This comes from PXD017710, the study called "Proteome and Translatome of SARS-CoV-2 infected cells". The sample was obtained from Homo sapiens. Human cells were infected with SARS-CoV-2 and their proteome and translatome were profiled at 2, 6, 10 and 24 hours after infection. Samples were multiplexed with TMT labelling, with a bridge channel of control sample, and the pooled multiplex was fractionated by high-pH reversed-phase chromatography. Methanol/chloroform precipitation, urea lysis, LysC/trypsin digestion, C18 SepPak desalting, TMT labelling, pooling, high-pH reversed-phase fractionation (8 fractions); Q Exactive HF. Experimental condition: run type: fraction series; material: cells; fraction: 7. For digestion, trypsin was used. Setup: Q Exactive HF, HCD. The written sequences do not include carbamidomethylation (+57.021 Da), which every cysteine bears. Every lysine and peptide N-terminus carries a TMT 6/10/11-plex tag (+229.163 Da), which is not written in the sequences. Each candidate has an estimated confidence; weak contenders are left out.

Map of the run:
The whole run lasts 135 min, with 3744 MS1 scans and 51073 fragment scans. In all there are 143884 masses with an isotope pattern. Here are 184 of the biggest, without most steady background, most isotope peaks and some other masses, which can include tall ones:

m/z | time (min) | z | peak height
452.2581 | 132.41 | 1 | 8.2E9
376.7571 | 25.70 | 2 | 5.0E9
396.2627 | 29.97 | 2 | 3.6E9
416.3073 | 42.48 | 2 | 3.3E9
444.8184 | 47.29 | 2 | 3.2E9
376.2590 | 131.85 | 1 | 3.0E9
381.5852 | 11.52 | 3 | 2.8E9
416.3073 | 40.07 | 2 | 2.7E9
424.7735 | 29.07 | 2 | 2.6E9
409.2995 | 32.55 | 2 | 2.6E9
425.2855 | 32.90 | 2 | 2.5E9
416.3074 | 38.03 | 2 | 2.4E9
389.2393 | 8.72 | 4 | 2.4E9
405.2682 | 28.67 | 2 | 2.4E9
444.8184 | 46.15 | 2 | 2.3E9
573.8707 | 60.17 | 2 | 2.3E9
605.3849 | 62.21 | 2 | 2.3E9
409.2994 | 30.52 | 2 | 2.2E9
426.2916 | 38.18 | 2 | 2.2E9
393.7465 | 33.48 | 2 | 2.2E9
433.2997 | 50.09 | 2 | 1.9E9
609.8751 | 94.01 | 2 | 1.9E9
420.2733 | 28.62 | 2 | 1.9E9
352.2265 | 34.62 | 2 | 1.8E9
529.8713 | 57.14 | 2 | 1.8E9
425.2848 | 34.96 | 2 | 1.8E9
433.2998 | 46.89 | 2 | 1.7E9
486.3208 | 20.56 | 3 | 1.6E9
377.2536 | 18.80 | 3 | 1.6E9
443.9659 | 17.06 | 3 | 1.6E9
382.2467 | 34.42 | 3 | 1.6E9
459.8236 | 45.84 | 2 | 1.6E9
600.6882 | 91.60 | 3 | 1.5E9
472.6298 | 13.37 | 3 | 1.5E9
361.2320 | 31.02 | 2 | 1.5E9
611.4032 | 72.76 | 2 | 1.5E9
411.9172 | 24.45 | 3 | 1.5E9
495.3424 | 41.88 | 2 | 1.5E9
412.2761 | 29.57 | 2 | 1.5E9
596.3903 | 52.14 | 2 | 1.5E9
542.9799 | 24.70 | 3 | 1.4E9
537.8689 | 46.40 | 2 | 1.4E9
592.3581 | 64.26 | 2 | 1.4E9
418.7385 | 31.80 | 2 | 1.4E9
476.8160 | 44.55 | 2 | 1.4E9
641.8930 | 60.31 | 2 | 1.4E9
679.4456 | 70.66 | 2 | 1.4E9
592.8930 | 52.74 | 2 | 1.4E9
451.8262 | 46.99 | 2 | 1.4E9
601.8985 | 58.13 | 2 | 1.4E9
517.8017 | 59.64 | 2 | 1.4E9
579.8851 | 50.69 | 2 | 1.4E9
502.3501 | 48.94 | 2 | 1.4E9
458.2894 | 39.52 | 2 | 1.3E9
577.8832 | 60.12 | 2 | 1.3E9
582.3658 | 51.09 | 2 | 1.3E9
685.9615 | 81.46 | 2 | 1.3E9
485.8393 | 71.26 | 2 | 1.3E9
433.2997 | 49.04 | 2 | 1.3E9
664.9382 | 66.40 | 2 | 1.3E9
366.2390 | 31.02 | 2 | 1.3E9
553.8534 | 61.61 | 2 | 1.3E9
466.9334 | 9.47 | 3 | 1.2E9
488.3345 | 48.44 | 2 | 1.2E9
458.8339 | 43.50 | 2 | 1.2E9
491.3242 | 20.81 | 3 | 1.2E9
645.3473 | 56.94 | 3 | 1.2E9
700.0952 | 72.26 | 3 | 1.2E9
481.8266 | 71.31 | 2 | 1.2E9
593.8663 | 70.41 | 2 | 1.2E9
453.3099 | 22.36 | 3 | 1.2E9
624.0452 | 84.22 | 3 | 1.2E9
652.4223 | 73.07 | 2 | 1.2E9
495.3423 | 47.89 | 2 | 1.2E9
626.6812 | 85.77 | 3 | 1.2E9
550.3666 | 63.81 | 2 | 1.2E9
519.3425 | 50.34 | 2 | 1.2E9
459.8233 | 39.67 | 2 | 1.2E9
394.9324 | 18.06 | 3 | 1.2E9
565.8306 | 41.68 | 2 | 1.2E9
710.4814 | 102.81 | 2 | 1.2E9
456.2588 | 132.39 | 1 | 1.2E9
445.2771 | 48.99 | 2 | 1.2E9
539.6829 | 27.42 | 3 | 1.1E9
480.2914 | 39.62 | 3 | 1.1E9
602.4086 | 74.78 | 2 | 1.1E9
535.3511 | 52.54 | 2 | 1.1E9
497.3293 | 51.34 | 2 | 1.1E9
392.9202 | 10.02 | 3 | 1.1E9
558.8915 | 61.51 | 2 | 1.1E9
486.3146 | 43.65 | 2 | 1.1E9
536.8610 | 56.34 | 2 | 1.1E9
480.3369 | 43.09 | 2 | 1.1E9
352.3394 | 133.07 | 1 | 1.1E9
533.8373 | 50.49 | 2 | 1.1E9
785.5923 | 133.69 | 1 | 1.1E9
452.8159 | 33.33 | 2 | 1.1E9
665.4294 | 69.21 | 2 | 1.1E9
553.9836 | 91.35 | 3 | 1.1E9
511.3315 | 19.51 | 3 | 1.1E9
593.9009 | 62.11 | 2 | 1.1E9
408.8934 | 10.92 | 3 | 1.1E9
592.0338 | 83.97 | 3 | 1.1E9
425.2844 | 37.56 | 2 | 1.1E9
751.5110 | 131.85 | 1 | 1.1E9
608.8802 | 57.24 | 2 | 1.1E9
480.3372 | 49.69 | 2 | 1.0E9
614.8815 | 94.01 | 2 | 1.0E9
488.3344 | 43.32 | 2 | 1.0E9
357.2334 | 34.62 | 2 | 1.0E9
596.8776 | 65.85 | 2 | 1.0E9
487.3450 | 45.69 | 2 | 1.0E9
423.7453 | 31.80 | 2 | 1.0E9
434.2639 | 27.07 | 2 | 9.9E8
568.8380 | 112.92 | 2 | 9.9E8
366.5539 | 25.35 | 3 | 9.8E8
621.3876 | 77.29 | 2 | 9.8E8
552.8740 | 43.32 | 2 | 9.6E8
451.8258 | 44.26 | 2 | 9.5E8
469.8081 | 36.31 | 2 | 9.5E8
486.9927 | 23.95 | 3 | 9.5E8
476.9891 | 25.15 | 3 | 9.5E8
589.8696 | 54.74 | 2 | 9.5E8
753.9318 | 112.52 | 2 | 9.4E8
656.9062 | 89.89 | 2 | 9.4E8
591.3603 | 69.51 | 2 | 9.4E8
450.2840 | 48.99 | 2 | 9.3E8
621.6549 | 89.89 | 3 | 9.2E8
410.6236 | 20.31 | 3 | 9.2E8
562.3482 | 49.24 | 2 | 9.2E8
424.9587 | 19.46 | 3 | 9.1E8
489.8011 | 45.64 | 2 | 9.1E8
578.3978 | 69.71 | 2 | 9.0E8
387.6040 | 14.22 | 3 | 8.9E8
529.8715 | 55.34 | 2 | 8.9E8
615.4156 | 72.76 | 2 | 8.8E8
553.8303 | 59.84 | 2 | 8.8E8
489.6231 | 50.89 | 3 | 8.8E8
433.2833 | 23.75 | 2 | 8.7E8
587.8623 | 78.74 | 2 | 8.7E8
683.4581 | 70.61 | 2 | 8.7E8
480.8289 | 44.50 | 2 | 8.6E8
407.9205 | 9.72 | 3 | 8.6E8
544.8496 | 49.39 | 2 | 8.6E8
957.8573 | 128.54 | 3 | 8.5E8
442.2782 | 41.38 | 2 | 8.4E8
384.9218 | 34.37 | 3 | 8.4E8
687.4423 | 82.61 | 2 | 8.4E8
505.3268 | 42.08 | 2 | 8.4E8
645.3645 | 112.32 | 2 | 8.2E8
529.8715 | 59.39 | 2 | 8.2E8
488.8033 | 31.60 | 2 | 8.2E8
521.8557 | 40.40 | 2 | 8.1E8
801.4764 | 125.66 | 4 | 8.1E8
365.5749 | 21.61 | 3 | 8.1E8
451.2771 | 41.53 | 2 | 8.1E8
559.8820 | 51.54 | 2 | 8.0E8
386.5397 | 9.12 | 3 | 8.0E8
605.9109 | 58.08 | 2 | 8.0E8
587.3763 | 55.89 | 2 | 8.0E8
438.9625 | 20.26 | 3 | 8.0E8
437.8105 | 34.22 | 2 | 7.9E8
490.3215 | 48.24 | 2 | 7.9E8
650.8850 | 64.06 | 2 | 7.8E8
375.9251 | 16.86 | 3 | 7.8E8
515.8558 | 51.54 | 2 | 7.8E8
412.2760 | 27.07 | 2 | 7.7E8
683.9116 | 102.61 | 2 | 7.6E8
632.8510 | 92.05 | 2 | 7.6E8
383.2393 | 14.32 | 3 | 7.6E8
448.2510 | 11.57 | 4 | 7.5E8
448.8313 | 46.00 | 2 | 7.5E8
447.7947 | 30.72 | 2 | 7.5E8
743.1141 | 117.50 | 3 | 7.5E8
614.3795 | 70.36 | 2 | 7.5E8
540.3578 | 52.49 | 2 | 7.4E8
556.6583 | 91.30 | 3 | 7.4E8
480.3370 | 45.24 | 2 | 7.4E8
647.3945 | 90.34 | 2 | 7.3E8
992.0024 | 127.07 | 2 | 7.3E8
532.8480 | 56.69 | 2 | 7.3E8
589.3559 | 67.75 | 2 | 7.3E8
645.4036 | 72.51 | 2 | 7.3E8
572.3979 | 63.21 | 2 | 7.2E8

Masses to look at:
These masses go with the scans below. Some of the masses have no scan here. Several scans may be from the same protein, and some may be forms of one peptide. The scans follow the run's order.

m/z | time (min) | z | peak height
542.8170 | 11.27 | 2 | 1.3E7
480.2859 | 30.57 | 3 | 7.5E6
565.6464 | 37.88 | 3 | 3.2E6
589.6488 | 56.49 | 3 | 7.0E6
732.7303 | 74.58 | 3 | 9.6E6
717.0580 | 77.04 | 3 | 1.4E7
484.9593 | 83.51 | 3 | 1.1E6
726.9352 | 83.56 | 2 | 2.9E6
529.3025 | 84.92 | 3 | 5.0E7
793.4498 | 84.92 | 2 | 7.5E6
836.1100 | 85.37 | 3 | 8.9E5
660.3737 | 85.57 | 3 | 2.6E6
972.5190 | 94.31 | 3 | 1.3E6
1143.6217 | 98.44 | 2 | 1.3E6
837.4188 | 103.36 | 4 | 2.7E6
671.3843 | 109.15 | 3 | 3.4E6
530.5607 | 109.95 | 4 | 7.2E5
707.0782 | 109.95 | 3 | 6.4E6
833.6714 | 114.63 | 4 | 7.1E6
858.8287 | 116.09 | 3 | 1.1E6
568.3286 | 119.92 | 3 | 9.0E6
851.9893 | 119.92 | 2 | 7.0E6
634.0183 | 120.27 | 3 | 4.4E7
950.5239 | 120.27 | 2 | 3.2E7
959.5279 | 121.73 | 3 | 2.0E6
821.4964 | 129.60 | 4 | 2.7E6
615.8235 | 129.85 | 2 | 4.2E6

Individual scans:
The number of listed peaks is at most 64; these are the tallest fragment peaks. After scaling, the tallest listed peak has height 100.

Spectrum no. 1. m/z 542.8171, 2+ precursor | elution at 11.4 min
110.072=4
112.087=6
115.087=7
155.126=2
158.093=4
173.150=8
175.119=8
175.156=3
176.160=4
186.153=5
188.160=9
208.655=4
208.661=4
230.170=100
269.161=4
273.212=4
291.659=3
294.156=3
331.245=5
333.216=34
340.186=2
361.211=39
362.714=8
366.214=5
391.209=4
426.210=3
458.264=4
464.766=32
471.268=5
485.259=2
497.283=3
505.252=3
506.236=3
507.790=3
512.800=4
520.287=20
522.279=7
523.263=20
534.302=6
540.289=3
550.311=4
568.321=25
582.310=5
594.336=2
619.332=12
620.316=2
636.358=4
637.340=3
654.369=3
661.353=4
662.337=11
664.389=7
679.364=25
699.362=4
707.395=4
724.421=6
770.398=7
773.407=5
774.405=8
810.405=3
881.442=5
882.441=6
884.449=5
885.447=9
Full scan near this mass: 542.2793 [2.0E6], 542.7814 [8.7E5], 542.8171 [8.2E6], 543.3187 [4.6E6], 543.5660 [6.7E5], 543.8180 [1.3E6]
Top hit: MRAPPAGR
Estimated confidence: 50%
Fragment assignments: 112.09 (R-NH3 immonium), 158.09 (y1-NH3+), 175.12 (y1+), 230.17 (whole tag), 333.22 (a1+), 361.21 (b1+), 362.71 (y7++), 497.28 (y5+), 534.30 (precursor-NH3++), 568.32 (y6+), 707.40 (y7-NH3+), 724.42 (y7+)

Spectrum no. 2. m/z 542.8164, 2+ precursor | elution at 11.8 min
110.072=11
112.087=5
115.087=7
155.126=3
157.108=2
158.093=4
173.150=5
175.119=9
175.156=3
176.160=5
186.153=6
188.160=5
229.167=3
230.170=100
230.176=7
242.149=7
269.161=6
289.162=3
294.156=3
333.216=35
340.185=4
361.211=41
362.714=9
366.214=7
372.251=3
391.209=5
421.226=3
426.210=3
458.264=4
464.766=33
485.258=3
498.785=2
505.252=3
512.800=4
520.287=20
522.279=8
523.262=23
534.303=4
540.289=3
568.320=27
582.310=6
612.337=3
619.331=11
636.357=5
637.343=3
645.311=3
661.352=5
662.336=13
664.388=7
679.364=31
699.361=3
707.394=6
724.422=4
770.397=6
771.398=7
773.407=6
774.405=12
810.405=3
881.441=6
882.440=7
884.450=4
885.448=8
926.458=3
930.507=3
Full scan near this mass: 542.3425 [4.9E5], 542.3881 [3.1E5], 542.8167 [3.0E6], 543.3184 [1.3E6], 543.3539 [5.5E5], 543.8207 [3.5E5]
Top hit: MRAPPAGR
Estimated confidence: 25%
Fragment assignments: 112.09 (R-NH3 immonium), 157.11 (y1-H2O+), 158.09 (y1-NH3+), 175.12 (y1+), 230.17 (whole tag), 333.22 (a1+), 361.21 (b1+), 362.71 (y7++), 534.30 (precursor-NH3++), 568.32 (y6+), 707.39 (y7-NH3+), 724.42 (y7+)

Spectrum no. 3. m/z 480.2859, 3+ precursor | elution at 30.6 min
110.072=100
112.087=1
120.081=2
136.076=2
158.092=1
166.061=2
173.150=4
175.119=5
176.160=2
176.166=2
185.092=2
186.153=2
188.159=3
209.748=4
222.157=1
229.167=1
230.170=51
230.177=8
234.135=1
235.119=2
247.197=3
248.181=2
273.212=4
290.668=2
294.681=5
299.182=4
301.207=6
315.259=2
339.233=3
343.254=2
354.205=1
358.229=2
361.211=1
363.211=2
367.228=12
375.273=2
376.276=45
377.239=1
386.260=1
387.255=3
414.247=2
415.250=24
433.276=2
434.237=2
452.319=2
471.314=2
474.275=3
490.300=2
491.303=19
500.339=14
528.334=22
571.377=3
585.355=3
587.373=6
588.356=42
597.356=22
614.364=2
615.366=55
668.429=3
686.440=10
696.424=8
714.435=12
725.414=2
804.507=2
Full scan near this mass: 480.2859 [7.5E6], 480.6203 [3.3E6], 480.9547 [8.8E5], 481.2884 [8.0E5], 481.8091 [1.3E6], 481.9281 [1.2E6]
Top hit: ANISVHPDK
Estimated confidence: 99%
Fragment assignments: 110.07 (H immonium), 230.17 (whole tag), 235.12 (internal HP), 273.21 (a1+), 294.68 (y3++), 301.21 (b1+), 354.21 (y4-H2O++), 363.21 (y4++), 376.28 (y1+), 387.26 (a2+), 415.25 (b2+), 491.30 (y2+), 500.34 (a3+), 528.33 (b3+), 587.37 (a4+), 588.36 (y3+), 597.36 (b4-H2O+), 615.37 (b4+), 686.44 (a5+), 696.42 (b5-H2O+), 714.44 (b5+), 725.41 (y4+)

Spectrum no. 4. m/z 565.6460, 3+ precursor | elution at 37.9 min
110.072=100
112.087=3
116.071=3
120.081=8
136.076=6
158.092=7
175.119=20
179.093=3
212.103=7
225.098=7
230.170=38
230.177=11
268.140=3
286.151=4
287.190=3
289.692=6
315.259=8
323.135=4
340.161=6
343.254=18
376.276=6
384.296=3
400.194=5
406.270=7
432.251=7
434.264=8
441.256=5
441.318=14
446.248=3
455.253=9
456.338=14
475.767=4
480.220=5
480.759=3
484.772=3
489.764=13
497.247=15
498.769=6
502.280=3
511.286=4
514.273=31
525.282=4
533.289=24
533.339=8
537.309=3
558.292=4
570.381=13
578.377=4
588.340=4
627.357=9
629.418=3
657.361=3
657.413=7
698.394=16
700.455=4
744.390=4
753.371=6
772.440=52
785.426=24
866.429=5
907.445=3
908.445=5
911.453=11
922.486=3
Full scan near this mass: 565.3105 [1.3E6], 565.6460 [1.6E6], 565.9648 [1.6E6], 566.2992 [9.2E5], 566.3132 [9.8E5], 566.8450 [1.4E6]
Top hit: LLNSDHSALPNQR as its M+1 isotope
Estimated confidence: 99%
Fragment assignments: 110.07 (H immonium), 112.09 (R-NH3 immonium), 158.09 (y1-NH3+), 175.12 (y1+), 212.10 (internal PN), 225.10 (internal HS), 230.17 (whole tag), 286.15 (y2-NH3+), 315.26 (a1+), 340.16 (internal PNQ), 343.25 (b1+), 400.19 (y3-NH3+), 446.25 (b6-H2O++), 455.25 (b6++), 456.34 (b2+), 489.76 (b7-H2O++), 497.25 (y4-NH3+), 498.77 (b7++), 514.27 (y4+), 525.28 (b8-H2O++), 570.38 (b3+), 627.36 (y5+), 629.42 (a4+), 657.41 (b4+), 698.39 (y6+), 772.44 (b5+), 785.43 (y7+), 922.49 (y8+)

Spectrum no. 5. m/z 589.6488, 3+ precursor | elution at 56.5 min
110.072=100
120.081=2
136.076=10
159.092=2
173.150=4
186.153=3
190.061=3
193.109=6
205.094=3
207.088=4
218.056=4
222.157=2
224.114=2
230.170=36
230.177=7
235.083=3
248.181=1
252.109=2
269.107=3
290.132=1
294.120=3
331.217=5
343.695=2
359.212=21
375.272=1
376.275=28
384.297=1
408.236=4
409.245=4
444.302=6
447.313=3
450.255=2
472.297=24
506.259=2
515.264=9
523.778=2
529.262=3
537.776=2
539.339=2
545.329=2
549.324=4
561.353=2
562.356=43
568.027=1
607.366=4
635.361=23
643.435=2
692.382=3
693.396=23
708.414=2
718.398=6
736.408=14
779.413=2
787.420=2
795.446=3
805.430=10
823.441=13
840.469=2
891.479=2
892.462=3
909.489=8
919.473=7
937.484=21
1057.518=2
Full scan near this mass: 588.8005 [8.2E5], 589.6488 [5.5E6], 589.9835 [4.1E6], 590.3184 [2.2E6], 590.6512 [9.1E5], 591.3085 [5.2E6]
Top hit: EIYTSNHMWK
Estimated confidence: 99%
Fragment assignments: 110.07 (H immonium), 136.08 (Y immonium), 159.09 (W immonium), 224.11 (internal NH-CO), 230.17 (whole tag), 252.11 (internal NH), 269.11 (internal HM), 331.22 (a1+), 359.21 (b1+), 376.28 (y1+), 444.30 (a2+), 472.30 (b2+), 529.26 (b7-NH3++), 537.78 (b7++), 545.33 (y2-NH3+), 562.36 (y2+), 607.37 (a3+), 635.36 (b3+), 693.40 (y3+), 708.41 (a4+), 718.40 (b4-H2O+), 736.41 (b4+), 795.45 (a5+), 805.43 (b5-H2O+), 823.44 (b5+), 909.49 (a6+), 919.47 (b6-H2O+), 937.48 (b6+), 1057.52 (b7-NH3+)

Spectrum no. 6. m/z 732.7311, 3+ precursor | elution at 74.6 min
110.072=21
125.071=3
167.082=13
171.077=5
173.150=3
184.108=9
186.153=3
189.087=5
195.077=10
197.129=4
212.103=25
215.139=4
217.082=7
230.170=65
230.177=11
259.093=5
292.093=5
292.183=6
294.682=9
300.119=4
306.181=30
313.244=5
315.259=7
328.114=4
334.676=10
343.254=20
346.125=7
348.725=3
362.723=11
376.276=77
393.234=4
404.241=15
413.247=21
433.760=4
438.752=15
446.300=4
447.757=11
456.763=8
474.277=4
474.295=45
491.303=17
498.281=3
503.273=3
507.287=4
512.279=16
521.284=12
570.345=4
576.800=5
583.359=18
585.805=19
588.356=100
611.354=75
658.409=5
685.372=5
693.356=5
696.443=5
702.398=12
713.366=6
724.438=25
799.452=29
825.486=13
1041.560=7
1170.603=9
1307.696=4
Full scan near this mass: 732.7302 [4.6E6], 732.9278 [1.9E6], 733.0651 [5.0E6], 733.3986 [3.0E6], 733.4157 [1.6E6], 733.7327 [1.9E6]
Top hit: LMHLTSEELNPNPDK
Estimated confidence: 99%
Fragment assignments: 110.07 (H immonium), 171.08 (internal TS-H2O), 184.11 (internal NP-CO), 189.09 (internal TS), 197.13 (internal LT-H2O), 212.10 (internal NP), 215.14 (internal LT), 217.08 (internal SE), 230.17 (whole tag), 259.09 (internal EE), 294.68 (y3++), 306.18 (b3++), 315.26 (a1+), 328.11 (internal SEE-H2O), 343.25 (b1+), 346.13 (internal SEE), 362.72 (b4++), 376.28 (y1+), 404.24 (b5-H2O++), 413.25 (b5++), 446.30 (a2+), 447.76 (b6-H2O++), 456.76 (b6++), 474.28 (y2-NH3+), 474.30 (b2+), 491.30 (y2+), 512.28 (b7-H2O++), 521.28 (b7++), 570.35 (y3-H2O+), 576.80 (b8-H2O++), 583.36 (a3+), 585.81 (b8++), 588.36 (y3+), 611.35 (b3+), 685.37 (y4-NH3+), 696.44 (a4+), 702.40 (y4+), 724.44 (b4+), 799.45 (y5+), 825.49 (b5+), 1041.56 (b7+), 1170.60 (b8+)

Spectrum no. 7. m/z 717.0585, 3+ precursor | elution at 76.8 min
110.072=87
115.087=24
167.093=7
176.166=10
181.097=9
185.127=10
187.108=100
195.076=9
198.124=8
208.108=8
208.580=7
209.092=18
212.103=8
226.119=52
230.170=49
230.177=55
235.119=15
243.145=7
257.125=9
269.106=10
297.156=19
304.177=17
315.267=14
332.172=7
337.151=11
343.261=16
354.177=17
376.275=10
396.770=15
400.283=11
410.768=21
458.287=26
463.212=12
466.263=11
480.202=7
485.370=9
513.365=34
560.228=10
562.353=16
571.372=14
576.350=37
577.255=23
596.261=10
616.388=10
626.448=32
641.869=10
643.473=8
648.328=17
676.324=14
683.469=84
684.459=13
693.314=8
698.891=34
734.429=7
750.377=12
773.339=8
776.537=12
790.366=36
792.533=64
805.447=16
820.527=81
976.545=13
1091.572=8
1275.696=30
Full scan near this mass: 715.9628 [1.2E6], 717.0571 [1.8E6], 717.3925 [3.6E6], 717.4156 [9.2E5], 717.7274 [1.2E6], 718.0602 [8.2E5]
Top hit: IGLLGHPPHMNVNPQQPA
Estimated confidence: 99%
Fragment assignments: 110.07 (H immonium), 187.11 (y2+), 198.12 (internal PQ-CO), 212.10 (internal NP), 226.12 (internal PQ), 230.17 (whole tag), 235.12 (internal HP), 257.13 (internal QQ), 269.11 (internal HM), 297.16 (y3-H2O+), 332.17 (internal HPP), 343.26 (b1+), 354.18 (internal PQQ), 400.28 (b2+), 410.77 (b6++), 463.21 (internal PPHM), 480.20 (internal PHMN), 485.37 (a3+), 513.37 (b3+), 576.35 (b9++), 577.26 (internal PPHMN), 626.45 (b4+), 641.87 (b10++), 676.32 (internal PPHMNV), 683.47 (b5+), 693.31 (internal PHMNVN), 698.89 (b11++), 792.53 (a6+), 805.45 (b13++), 820.53 (b6+)

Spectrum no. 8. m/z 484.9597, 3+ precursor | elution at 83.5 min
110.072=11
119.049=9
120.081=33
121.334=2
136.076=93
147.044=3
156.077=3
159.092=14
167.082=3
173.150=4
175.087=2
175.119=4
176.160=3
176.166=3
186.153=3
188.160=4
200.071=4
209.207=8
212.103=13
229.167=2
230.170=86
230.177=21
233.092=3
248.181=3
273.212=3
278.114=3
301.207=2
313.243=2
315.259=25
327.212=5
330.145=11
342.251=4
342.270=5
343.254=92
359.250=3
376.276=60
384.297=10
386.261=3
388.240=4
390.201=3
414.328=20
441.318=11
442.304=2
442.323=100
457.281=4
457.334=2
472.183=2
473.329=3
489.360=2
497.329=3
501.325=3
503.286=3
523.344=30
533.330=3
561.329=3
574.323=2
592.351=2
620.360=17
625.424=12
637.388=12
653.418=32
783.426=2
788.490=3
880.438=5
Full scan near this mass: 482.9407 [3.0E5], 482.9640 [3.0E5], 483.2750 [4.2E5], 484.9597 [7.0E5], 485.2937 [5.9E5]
Top hit: LVPNYNFK
Estimated confidence: 99%
Fragment assignments: 120.08 (F immonium), 136.08 (Y immonium), 212.10 (internal PN), 230.17 (whole tag), 278.11 (internal NY), 315.26 (a1+), 343.25 (b1+), 359.25 (y1-NH3+), 376.28 (y1+), 414.33 (a2+), 442.32 (b2+), 523.34 (y2+), 620.36 (y3-NH3+), 625.42 (a4+), 637.39 (y3+), 653.42 (b4+), 783.43 (y4-NH3+)

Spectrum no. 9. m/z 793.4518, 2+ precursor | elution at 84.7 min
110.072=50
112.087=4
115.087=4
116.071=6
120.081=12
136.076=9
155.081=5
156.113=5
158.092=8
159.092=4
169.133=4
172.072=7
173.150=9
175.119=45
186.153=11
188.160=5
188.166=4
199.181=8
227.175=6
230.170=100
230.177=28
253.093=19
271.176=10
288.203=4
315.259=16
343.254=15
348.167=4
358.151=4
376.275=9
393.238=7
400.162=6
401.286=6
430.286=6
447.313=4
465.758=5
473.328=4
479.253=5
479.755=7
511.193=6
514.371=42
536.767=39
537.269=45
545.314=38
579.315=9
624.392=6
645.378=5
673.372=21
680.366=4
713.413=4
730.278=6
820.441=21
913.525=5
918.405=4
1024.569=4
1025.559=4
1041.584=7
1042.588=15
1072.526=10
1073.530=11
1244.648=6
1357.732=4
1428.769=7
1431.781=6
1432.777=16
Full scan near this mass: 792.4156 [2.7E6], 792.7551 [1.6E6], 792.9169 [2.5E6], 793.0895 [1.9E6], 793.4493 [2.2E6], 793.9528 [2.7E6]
Top hit: LSDQFHDILIR
Estimated confidence: 99%
Fragment assignments: 110.07 (H immonium), 112.09 (R-NH3 immonium), 120.08 (F immonium), 158.09 (y1-NH3+), 175.12 (y1+), 199.18 (internal IL-CO), 227.18 (internal IL), 230.17 (whole tag), 253.09 (internal HD), 271.18 (y2-NH3+), 288.20 (y2+), 315.26 (a1+), 343.25 (b1+), 400.16 (internal FHD), 401.29 (y3+), 430.29 (b2+), 479.25 (b6++), 514.37 (y4+), 536.77 (b7++), 537.27 (b7++ M+1), 545.31 (b3+), 645.38 (a4+), 673.37 (b4+), 820.44 (b5+), 913.53 (y7+), 1041.58 (y8+), 1072.53 (b7+), 1073.53 (b7+ M+1)

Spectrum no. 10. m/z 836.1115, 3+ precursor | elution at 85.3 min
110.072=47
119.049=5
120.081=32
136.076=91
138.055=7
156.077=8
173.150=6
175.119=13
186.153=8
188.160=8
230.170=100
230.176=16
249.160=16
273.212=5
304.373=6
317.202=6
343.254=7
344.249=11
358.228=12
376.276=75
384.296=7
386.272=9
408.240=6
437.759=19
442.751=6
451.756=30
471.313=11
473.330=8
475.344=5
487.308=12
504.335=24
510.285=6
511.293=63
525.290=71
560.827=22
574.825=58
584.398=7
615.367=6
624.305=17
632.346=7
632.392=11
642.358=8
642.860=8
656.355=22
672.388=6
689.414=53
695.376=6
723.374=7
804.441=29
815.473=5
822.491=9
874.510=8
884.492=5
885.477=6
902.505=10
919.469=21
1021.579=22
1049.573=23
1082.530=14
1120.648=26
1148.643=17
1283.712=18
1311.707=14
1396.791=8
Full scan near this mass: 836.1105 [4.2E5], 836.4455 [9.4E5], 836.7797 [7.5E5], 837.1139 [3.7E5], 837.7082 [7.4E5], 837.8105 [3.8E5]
Top hit: RPFGQSFVYIYDN(deam)GQQK
Estimated confidence: 99%
Fragment assignments: 120.08 (F immonium), 136.08 (Y immonium), 230.17 (whole tag), 376.28 (y1+), 386.27 (b1+), 408.24 (b5++), 442.75 (b6-H2O++), 451.76 (b6++), 487.31 (y2-NH3+), 504.34 (y2+), 525.29 (b7++), 574.83 (b8++), 615.37 (y3-NH3+), 632.39 (y3+), 656.36 (b9++), 672.39 (y4-NH3+), 689.41 (y4+), 804.44 (y5+), 815.47 (b5+), 874.51 (a6+), 884.49 (b6-H2O+), 885.48 (b6-NH3+), 902.51 (b6+), 919.47 (y6+), 1021.58 (a7+), 1049.57 (b7+), 1082.53 (y7+), 1120.65 (a8+), 1148.64 (b8+), 1283.71 (a9+), 1311.71 (b9+)

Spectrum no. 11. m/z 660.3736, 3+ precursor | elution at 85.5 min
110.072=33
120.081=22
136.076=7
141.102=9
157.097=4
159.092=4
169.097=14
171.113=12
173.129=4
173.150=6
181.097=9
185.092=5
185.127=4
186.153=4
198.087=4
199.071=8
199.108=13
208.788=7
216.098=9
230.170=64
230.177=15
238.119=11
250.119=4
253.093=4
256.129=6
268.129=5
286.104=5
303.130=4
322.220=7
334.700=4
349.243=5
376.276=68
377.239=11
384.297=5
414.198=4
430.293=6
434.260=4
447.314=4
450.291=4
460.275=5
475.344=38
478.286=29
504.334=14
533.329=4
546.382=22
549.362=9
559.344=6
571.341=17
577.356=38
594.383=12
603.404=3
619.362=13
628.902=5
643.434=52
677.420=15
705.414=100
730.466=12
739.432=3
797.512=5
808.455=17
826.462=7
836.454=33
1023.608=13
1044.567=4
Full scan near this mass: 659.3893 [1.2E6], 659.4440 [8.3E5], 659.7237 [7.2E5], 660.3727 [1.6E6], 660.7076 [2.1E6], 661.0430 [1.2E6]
Top hit: FTVQMPTSQSPAVK
Estimated confidence: 99%
Fragment assignments: 120.08 (F immonium), 141.10 (internal PA-CO), 157.10 (internal SP-CO), 169.10 (internal PA), 171.11 (internal AV), 181.10 (internal PT-H2O), 185.09 (internal SP), 198.09 (internal SQ-H2O), 199.11 (internal PT), 216.10 (internal SQ), 230.17 (whole tag), 238.12 (internal SPA-H2O), 256.13 (internal SPA), 303.13 (internal SQS), 322.22 (y4++), 349.24 (a1+), 376.28 (y1+), 377.24 (b1+), 414.20 (internal PTSQ), 450.29 (a2+), 460.28 (b2-H2O+), 475.34 (y2+), 478.29 (b2+), 546.38 (y3+), 549.36 (a3+), 559.34 (b3-H2O+), 577.36 (b3+), 643.43 (y4+), 677.42 (a4+), 705.41 (b4+), 730.47 (y5+), 808.46 (a5+), 836.45 (b5+)

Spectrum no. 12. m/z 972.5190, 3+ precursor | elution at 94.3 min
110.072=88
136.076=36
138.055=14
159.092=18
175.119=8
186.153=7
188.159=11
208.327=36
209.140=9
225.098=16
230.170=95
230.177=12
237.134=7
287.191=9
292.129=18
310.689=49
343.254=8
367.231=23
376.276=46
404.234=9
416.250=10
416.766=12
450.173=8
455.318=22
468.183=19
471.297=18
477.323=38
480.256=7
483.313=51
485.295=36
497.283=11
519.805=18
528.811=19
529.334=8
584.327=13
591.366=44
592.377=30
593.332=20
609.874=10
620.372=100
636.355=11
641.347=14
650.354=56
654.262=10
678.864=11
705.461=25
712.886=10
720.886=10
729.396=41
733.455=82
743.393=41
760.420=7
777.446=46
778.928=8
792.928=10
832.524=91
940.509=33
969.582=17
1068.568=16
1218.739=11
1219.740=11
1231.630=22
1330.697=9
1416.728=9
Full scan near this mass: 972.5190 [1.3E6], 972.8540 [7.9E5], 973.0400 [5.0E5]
Top hit: GPVHIVHSENWVVYQYWNTK as its M+1 isotope
Estimated confidence: 99%
Fragment assignments: 110.07 (H immonium), 136.08 (Y immonium), 159.09 (W immonium), 209.14 (internal VH-CO), 225.10 (internal HS), 230.17 (whole tag), 237.13 (internal VH), 287.19 (b1+), 292.13 (internal YQ), 310.69 (b4++), 367.23 (b5++), 376.28 (y1+), 416.77 (b6++), 455.32 (a3+), 468.18 (internal HSEN), 477.32 (y2+), 483.31 (b3+), 485.30 (b7++), 519.81 (b8-H2O++), 528.81 (b8++), 584.33 (b9-H2O++), 591.37 (y3+), 592.38 (a4+), 593.33 (b9++), 620.37 (b4+), 641.35 (b10-H2O++), 650.35 (b10++), 705.46 (a5+), 733.46 (b5+), 743.39 (b11++), 760.42 (y4-NH3+), 777.45 (y4+), 792.93 (b12++), 832.52 (b6+), 940.51 (y5+), 969.58 (b7+), 1068.57 (y6+), 1231.63 (y7+), 1330.70 (y8+)

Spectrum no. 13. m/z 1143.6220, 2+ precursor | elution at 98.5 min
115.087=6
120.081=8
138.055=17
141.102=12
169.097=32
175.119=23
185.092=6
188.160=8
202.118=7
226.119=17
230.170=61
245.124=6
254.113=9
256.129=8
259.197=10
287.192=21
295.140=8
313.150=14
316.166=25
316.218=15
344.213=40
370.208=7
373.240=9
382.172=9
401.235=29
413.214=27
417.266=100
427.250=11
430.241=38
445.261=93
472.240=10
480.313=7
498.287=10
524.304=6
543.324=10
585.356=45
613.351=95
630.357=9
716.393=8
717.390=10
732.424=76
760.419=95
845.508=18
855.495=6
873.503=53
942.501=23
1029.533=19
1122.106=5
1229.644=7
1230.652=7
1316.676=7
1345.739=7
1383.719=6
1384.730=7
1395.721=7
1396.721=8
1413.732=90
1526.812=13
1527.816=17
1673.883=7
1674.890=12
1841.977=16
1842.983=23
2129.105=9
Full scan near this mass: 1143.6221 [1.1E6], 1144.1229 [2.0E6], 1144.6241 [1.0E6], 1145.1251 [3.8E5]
Top hit: GGTPAFLPSSLSPQSSLPASR
Estimated confidence: 99%
Fragment assignments: 120.08 (F immonium), 141.10 (internal PA-CO), 169.10 (internal PA), 175.12 (y1+), 185.09 (internal PS), 226.12 (internal PQ), 230.17 (whole tag), 245.12 (y2-NH3+), 256.13 (internal GTP), 259.20 (a1+), 287.19 (b1+), 295.14 (internal SPQ-H2O), 313.15 (internal SPQ), 316.17 (y3-NH3+), 316.22 (a2+), 344.21 (b2+), 413.21 (y4-NH3+), 417.27 (a3+), 427.25 (b3-H2O+), 430.24 (y4+), 445.26 (b3+), 472.24 (internal PSSLS), 524.30 (b4-H2O+), 543.32 (y5+), 585.36 (a5+), 613.35 (b5+), 630.36 (y6+), 717.39 (y7+), 732.42 (a6+), 760.42 (b6+), 845.51 (a7+), 855.50 (b7-H2O+), 873.50 (b7+), 942.50 (y9+), 1029.53 (y10+), 1229.64 (y12+), 1230.65 (y12+ M+1), 1316.68 (y13+), 1395.72 (y14-H2O+), 1396.72 (y14-H2O+ M+1), 1413.73 (y14+), 1526.81 (y15+), 1527.82 (y15+ M+1), 1673.88 (y16+), 1674.89 (y16+ M+1), 1841.98 (y18+), 1842.98 (y18+ M+1)

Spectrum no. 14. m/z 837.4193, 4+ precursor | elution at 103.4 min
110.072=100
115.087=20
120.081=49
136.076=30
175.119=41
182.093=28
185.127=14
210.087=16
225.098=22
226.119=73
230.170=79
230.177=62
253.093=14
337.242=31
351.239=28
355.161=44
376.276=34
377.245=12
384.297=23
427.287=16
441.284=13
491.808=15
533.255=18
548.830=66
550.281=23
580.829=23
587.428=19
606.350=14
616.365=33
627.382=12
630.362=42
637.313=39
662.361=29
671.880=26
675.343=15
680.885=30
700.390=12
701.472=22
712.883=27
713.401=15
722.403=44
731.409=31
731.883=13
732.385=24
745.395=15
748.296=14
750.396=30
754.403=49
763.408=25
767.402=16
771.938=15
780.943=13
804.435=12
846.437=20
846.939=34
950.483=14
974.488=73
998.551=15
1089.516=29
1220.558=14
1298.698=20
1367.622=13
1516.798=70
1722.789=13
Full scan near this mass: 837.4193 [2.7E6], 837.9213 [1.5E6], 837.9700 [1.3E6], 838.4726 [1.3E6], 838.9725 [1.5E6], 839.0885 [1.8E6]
Top hit: KNPM(ox)TNYTTVPQEFMDHSISPFMR as its M+1 isotope
Estimated confidence: 98%
Fragment assignments: 110.07 (H immonium), 120.08 (F immonium), 136.08 (Y immonium), 175.12 (y1+), 230.17 (whole tag), 351.24 (b2++), 355.16 (internal PQE), 533.26 (y4-NH3+), 550.28 (y4+), 580.83 (b6++), 587.43 (b1+), 637.31 (y5+), 662.36 (b7++), 701.47 (b2+), 712.88 (b8++), 732.39 (y6-H2O+), 748.30 (internal PQEFMD), 750.40 (y6+), 754.40 (b9-H2O++), 763.41 (b9++), 804.44 (b10-NH3++), 974.49 (y8+), 1089.52 (y9+), 1220.56 (y10+), 1367.62 (y11+)

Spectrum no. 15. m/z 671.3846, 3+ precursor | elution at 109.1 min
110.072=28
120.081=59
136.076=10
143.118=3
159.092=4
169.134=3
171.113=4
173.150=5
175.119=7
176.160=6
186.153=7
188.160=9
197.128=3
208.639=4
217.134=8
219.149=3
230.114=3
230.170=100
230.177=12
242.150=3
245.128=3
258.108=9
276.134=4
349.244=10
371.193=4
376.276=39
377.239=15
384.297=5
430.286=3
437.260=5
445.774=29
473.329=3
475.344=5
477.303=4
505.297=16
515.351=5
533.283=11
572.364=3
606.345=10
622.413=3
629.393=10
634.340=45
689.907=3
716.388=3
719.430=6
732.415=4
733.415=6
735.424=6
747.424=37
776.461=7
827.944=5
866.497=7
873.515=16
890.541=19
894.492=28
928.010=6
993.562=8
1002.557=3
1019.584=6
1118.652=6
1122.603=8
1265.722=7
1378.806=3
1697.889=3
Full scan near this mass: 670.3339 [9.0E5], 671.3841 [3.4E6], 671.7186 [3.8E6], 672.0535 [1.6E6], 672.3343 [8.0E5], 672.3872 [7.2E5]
Top hit: FQELFVEPFNRK
Estimated confidence: 99%
Fragment assignments: 120.08 (F immonium), 217.13 (internal PF-CO), 230.11 (internal QE-CO), 230.17 (whole tag), 245.13 (internal PF), 258.11 (internal QE), 349.24 (a1+), 371.19 (internal QEL), 376.28 (y1+), 377.24 (b1+), 437.26 (y5-NH3++), 445.77 (y5++), 477.30 (a2+), 505.30 (b2+), 515.35 (y2-NH3+), 606.35 (a3+), 629.39 (y3-NH3+), 634.34 (b3+), 689.91 (y9++), 719.43 (a4+), 747.42 (b4+), 776.46 (y4-NH3+), 866.50 (a5+), 873.52 (y5-NH3+), 890.54 (y5+), 894.49 (b5+), 993.56 (b6+), 1002.56 (y6-NH3+), 1019.58 (y6+), 1118.65 (y7+), 1122.60 (b7+), 1265.72 (y8+), 1378.81 (y9+)

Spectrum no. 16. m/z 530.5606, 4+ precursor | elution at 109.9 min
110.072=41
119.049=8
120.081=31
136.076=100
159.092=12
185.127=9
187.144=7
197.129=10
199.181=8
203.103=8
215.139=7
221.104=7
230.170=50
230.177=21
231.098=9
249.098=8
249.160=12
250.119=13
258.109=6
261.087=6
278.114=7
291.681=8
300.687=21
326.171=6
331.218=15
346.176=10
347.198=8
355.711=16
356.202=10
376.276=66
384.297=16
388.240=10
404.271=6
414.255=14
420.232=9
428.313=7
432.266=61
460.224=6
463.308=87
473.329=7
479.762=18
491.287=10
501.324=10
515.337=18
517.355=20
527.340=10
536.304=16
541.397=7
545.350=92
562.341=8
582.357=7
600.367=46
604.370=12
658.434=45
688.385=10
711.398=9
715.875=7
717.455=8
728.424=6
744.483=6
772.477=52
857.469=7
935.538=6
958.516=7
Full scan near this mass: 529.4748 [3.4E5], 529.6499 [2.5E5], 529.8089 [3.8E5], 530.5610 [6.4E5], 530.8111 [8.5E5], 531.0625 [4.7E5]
Top hit: TTLLNYILTEQHSK
Estimated confidence: 99%
Fragment assignments: 110.07 (H immonium), 136.08 (Y immonium), 187.14 (internal TL-CO), 197.13 (internal TL-H2O), 203.10 (internal TE-CO), 215.14 (internal TL), 230.17 (whole tag), 231.10 (internal TE), 250.12 (internal NY-CO), 258.11 (internal EQ), 278.11 (internal NY), 291.68 (y3-H2O++), 300.69 (y3++), 331.22 (b1+), 355.71 (y4-H2O++), 356.20 (y4-NH3++), 376.28 (y1+), 404.27 (a2+), 414.26 (b2-H2O+), 420.23 (y5-H2O++), 432.27 (b2+), 463.31 (y2+), 479.76 (y6++), 491.29 (internal YILT), 517.36 (a3+), 527.34 (b3-H2O+), 536.30 (y7++), 545.35 (b3+), 582.36 (y3-H2O+), 600.37 (y3+), 658.43 (b4+), 711.40 (y4-NH3+), 728.42 (y4+), 744.48 (a5+), 772.48 (b5+), 857.47 (y5+), 935.54 (b6+), 958.52 (y6+)

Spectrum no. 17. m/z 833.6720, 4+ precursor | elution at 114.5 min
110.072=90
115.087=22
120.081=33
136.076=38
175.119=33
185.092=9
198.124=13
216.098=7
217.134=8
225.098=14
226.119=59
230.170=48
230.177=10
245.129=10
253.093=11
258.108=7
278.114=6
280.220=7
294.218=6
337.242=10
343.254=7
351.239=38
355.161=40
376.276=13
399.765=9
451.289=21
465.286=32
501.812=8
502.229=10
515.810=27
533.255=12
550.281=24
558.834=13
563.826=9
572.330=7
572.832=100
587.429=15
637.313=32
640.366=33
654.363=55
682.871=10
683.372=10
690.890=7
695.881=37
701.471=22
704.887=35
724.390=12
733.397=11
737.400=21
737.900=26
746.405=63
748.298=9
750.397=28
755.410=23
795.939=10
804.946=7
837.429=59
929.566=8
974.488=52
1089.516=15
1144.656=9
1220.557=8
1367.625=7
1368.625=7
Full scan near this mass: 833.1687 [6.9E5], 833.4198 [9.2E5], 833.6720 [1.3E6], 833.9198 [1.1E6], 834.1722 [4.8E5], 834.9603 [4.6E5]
Top hit: KNPMTNYTTVPQEFMDHSISPFMR as its M+2 isotope
Estimated confidence: 99%
Fragment assignments: 110.07 (H immonium), 120.08 (F immonium), 136.08 (Y immonium), 175.12 (y1+), 185.09 (internal SP), 198.12 (internal PQ-CO), 216.10 (internal TN), 217.13 (internal PF-CO), 225.10 (internal HS), 226.12 (internal PQ), 230.17 (whole tag), 245.13 (internal PF), 253.09 (internal DH), 258.11 (internal QE), 278.11 (internal NY), 294.22 (b1++), 351.24 (b2++), 355.16 (internal PQE), 399.77 (b3++), 465.29 (b4++), 502.23 (internal PQEF), 515.81 (b5++), 533.26 (y4-NH3+), 550.28 (y4+), 563.83 (b6-H2O++), 572.83 (b6++), 587.43 (b1+), 637.31 (y5+), 654.36 (b7++), 695.88 (b8-H2O++), 701.47 (b2+), 704.89 (b8++), 746.41 (b9-H2O++), 748.30 (internal PQEFMD), 750.40 (y6+), 755.41 (b9++), 795.94 (b10-H2O++), 804.95 (b10++), 837.43 (y7+), 929.57 (b4+), 974.49 (y8+), 1089.52 (y9+), 1144.66 (b6+), 1220.56 (y10+), 1367.63 (y11+), 1368.63 (y11+ M+1)

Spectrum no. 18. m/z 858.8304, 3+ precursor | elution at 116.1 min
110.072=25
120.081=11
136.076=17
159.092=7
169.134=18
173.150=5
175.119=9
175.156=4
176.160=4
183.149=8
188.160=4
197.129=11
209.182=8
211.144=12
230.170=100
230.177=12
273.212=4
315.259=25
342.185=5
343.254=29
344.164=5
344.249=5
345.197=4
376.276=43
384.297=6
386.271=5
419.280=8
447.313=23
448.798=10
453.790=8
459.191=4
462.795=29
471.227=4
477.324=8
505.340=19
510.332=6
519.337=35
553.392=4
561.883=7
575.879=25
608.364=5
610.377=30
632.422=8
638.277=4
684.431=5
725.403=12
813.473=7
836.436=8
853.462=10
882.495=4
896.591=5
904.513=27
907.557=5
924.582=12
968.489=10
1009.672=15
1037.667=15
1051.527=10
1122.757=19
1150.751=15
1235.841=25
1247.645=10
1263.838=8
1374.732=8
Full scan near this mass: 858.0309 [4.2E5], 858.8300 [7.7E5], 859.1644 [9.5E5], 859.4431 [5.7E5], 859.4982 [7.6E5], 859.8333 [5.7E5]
Top hit: RPILQSLLLPVM(ox)DQDYAK
Estimated confidence: 99%
Fragment assignments: 136.08 (Y immonium), 230.17 (whole tag), 344.16 (internal PVM(ox)), 376.28 (y1+), 386.27 (b1+), 419.28 (b5++), 447.31 (y2+), 453.79 (b6-H2O++), 459.19 (internal PVM(ox)D), 462.80 (b6++), 510.33 (b7-H2O++), 519.34 (b7++), 575.88 (b8++), 610.38 (y3+), 632.42 (b9++), 725.40 (y4+), 836.44 (y5-NH3+), 853.46 (y5+), 896.59 (a6+), 907.56 (b6-NH3+), 924.58 (b6+), 968.49 (y6+), 1009.67 (a7+), 1037.67 (b7+), 1051.53 (y7-CH4SO+), 1122.76 (a8+), 1150.75 (b8+), 1235.84 (a9+), 1247.65 (y9-CH4SO+), 1263.84 (b9+)

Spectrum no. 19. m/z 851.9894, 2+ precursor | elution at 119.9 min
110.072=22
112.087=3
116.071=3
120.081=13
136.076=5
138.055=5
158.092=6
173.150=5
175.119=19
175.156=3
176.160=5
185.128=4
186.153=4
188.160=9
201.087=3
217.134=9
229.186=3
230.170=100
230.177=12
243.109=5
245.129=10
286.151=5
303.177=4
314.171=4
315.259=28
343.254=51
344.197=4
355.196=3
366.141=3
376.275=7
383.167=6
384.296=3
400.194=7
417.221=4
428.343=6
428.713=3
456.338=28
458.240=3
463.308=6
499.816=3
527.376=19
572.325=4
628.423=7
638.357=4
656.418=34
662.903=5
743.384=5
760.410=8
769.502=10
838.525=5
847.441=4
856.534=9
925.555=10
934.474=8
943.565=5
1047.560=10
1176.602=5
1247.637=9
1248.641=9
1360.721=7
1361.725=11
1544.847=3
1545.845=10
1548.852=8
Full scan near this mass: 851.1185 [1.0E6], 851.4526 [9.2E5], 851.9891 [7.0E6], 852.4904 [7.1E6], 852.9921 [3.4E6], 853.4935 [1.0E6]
Top hit: LLAELSSPFVNQR
Estimated confidence: 99%
Fragment assignments: 112.09 (R-NH3 immonium), 120.08 (F immonium), 158.09 (y1-NH3+), 175.12 (y1+), 185.13 (internal LA), 201.09 (internal AE), 217.13 (internal PF-CO), 230.17 (whole tag), 243.11 (internal NQ), 245.13 (internal PF), 286.15 (y2-NH3+), 303.18 (y2+), 314.17 (internal LAE), 315.26 (a1+), 343.25 (b1+), 344.20 (internal PFV), 400.19 (y3-NH3+), 417.22 (y3+), 428.34 (a2+), 456.34 (b2+), 458.24 (internal PFVN), 527.38 (b3+), 628.42 (a4+), 656.42 (b4+), 743.38 (y6-NH3+), 760.41 (y6+), 769.50 (b5+), 838.53 (b6-H2O+), 847.44 (y7+), 856.53 (b6+), 925.56 (b7-H2O+), 934.47 (y8+), 943.57 (b7+), 1047.56 (y9+), 1176.60 (y10+), 1247.64 (y11+), 1248.64 (y11+ M+1), 1360.72 (y12+), 1361.73 (y12+ M+1)

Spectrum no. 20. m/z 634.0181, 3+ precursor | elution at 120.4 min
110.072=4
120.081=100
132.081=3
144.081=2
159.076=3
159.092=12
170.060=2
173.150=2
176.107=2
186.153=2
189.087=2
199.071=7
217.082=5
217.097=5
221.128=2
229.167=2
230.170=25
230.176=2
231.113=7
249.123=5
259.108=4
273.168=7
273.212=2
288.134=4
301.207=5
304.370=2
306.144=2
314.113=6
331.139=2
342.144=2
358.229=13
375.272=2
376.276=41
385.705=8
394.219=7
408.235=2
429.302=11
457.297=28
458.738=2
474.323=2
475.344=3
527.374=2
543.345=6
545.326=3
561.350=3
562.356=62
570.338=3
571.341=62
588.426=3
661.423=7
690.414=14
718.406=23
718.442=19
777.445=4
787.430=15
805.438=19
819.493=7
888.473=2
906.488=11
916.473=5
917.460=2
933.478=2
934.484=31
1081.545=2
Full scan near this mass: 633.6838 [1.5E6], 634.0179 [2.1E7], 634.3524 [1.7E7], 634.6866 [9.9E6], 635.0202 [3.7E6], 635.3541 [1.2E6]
Top hit: AGVNFSEFTGVWK
Estimated confidence: 99%
Fragment assignments: 120.08 (F immonium), 159.08 (internal TG), 159.09 (W immonium), 189.09 (internal SE-CO), 199.07 (internal SE-H2O), 217.08 (internal SE), 221.13 (internal FT-CO), 230.17 (whole tag), 231.11 (internal FT-H2O), 249.12 (internal FT), 273.17 (y2-NH3++), 273.21 (a1+), 288.13 (internal FTG-H2O), 301.21 (b1+), 306.14 (internal FTG), 358.23 (b2+), 376.28 (y1+), 429.30 (a3+), 457.30 (b3+), 543.35 (a4+), 545.33 (y2-NH3+), 562.36 (y2+), 571.34 (b4+), 661.42 (y3+), 690.41 (a5+), 718.41 (b5+), 718.44 (y4+), 777.45 (a6+), 787.43 (b6-H2O+), 805.44 (b6+), 819.49 (y5+), 906.49 (a7+), 916.47 (b7-H2O+), 917.46 (b7-NH3+), 934.48 (b7+), 1081.55 (b8+)

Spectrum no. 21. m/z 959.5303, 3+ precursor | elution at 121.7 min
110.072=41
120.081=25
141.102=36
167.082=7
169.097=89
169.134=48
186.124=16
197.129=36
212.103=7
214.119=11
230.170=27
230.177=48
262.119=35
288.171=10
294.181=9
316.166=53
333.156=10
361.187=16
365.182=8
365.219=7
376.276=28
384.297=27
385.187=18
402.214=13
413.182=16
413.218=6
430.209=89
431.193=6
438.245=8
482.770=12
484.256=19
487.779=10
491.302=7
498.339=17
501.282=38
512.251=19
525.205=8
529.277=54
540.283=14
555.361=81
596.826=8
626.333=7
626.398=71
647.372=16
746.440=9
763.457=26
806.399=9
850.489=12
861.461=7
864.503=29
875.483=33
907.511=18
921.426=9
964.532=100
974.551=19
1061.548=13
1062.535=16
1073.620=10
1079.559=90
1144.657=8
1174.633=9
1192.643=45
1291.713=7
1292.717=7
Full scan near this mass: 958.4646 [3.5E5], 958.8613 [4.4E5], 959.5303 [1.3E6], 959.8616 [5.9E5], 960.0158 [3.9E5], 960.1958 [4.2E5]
Top hit: GVFNVEVVAVSSIHTQDPYLDK as its M+1 isotope
Estimated confidence: 80%
Fragment assignments: 110.07 (H immonium), 120.08 (F immonium), 230.17 (whole tag), 294.18 (y3-NH3++), 376.28 (y1+), 491.30 (y2+), 647.37 (b4+), 746.44 (b5+), 864.50 (y5+), 875.48 (b6+), 974.55 (b7+), 1073.62 (b8+), 1144.66 (b9+)

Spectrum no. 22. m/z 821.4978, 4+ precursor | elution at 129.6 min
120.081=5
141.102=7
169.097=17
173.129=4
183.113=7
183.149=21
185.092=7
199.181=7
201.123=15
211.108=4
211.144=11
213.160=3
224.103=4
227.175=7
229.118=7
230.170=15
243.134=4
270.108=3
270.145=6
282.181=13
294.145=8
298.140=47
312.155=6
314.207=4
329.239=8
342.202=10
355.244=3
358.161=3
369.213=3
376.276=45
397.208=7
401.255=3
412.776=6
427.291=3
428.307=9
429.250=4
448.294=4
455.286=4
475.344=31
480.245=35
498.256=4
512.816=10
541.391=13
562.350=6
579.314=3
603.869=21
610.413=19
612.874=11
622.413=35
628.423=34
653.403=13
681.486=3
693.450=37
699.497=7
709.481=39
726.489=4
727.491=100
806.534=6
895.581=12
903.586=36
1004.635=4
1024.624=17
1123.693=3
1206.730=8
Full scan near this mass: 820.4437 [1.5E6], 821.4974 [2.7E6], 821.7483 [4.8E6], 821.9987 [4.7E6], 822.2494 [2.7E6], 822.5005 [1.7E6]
Top hit: VVLSVPAEVTVILLDIEGTTTPIAFVK
Estimated confidence: 99%
Fragment assignments: 120.08 (F immonium), 141.10 (internal PA-CO), 169.10 (internal PA), 173.13 (internal LS-CO), 183.11 (internal LS-H2O), 183.15 (internal PI-CO), 199.18 (internal IL-CO), 201.12 (internal LS), 211.11 (internal EV-H2O), 211.14 (internal PI), 213.16 (internal VL), 227.18 (internal IL), 229.12 (internal EV), 230.17 (whole tag), 243.13 (internal IE), 282.18 (internal PIA), 298.14 (internal PAE), 314.21 (internal TVI), 329.24 (b1+), 342.20 (internal LLD), 358.16 (internal DIE), 376.28 (y1+), 397.21 (internal VPAE), 427.29 (internal TVIL), 428.31 (b2+), 429.25 (internal PIAF), 455.29 (internal ILLD), 475.34 (y2+), 498.26 (internal PAEVT), 541.39 (b3+), 603.87 (y9++), 610.41 (b4-H2O+), 622.41 (y3+), 628.42 (b4+), 693.45 (y4+), 699.50 (a5+), 709.48 (b5-H2O+), 727.49 (b5+), 806.53 (y5+), 895.58 (b7+), 903.59 (y6+), 1004.64 (y7+), 1024.62 (b8+), 1123.69 (b9+), 1206.73 (y9+)

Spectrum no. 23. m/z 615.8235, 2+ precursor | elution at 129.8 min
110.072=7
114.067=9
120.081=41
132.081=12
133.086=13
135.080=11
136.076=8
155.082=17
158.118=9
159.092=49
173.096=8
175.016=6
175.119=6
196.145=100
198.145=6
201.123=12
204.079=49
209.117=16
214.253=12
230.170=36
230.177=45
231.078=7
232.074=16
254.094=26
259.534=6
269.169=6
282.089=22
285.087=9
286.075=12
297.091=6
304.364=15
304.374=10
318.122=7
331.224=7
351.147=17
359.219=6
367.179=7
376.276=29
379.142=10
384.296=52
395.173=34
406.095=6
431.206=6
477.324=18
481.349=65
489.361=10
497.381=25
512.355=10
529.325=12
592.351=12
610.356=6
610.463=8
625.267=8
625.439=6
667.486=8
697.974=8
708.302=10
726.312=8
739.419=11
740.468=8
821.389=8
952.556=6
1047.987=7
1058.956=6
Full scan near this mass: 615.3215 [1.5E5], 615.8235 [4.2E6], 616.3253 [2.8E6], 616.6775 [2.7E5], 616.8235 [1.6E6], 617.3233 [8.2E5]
Top hit: unknown

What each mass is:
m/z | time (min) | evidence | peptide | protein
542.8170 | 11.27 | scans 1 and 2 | MRAPPAGR (uncertain) | PDLIM2, if the peptide is right
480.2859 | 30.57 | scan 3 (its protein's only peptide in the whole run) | ANISVHPDK | GTF3C5 (rests on one peptide)
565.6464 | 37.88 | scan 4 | LLNSDHSALPNQR as its M+1 isotope | NBEAL1
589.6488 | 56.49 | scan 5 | EIYTSNHMWK | ITPR1
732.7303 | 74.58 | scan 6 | LMHLTSEELNPNPDK | NUDCD1
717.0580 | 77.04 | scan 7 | IGLLGHPPHMNVNPQQPA | ITPR1
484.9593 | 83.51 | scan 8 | LVPNYNFK | NBEAL1
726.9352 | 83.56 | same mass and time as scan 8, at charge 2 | LVPNYNFK | NBEAL1
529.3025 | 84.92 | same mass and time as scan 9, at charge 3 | LSDQFHDILIR | PDCD6
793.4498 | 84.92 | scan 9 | LSDQFHDILIR | PDCD6
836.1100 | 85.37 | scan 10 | RPFGQSFVYIYDN(deam)GQQK | NBEAL1
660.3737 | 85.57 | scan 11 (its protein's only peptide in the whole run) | FTVQMPTSQSPAVK | TAF9 (rests on one peptide)
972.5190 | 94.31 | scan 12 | GPVHIVHSENWVVYQYWNTK as its M+1 isotope | EMC1
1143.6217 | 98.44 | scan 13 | GGTPAFLPSSLSPQSSLPASR | PDLIM2 (or a close relative)
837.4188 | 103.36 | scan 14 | KNPM(ox)TNYTTVPQEFMDHSISPFMR as its M+1 isotope | SULT1A1
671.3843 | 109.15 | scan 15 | FQELFVEPFNRK | NBEAL1
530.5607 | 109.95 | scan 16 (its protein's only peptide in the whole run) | TTLLNYILTEQHSK | ZNG1E (or a close relative) (rests on one peptide)
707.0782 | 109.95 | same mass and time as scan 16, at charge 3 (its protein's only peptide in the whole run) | TTLLNYILTEQHSK | ZNG1E (or a close relative) (rests on one peptide)
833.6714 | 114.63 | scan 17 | KNPMTNYTTVPQEFMDHSISPFMR as its M+2 isotope | SULT1A1
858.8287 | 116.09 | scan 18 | RPILQSLLLPVM(ox)DQDYAK | EMC1
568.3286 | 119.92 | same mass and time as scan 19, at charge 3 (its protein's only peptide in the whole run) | LLAELSSPFVNQR | TLCD4 (rests on one peptide)
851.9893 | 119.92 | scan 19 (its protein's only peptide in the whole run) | LLAELSSPFVNQR | TLCD4 (rests on one peptide)
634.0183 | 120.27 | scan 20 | AGVNFSEFTGVWK | PDCD6
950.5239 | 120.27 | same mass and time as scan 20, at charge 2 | AGVNFSEFTGVWK | PDCD6
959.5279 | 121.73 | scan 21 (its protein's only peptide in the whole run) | GVFNVEVVAVSSIHTQDPYLDK as its M+1 isotope (uncertain) | DOCK7, if the peptide is right (rests on one peptide)
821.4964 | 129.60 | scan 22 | VVLSVPAEVTVILLDIEGTTTPIAFVK | ENOPH1
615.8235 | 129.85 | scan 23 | unlabelled | -

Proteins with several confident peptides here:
- Scans 4, 8, 10 and 15: 4 peptides of Neurobeachin-like protein 1 (NBEAL1, Q6ZS30). These scans cover residues 301-313, 677-693, 1738-1749 and 1814-1821 of its 2694 residues.
- Scans 5 and 7: 2 peptides of Inositol 1,4,5-trisphosphate-gated calcium channel ITPR1 (ITPR1, Q14643). These scans cover residues 1449-1458 and 2741-2758 of its 2758 residues.
- Scans 9 and 20: 2 peptides of Programmed cell death protein 6 (PDCD6, O75340). These scans cover residues 78-90 and 126-136 of its 191 residues.
- Scans 12 and 18: 2 peptides of ER membrane protein complex subunit 1 (EMC1, Q8N766). These scans cover residues 621-638 and 780-799 of its 993 residues.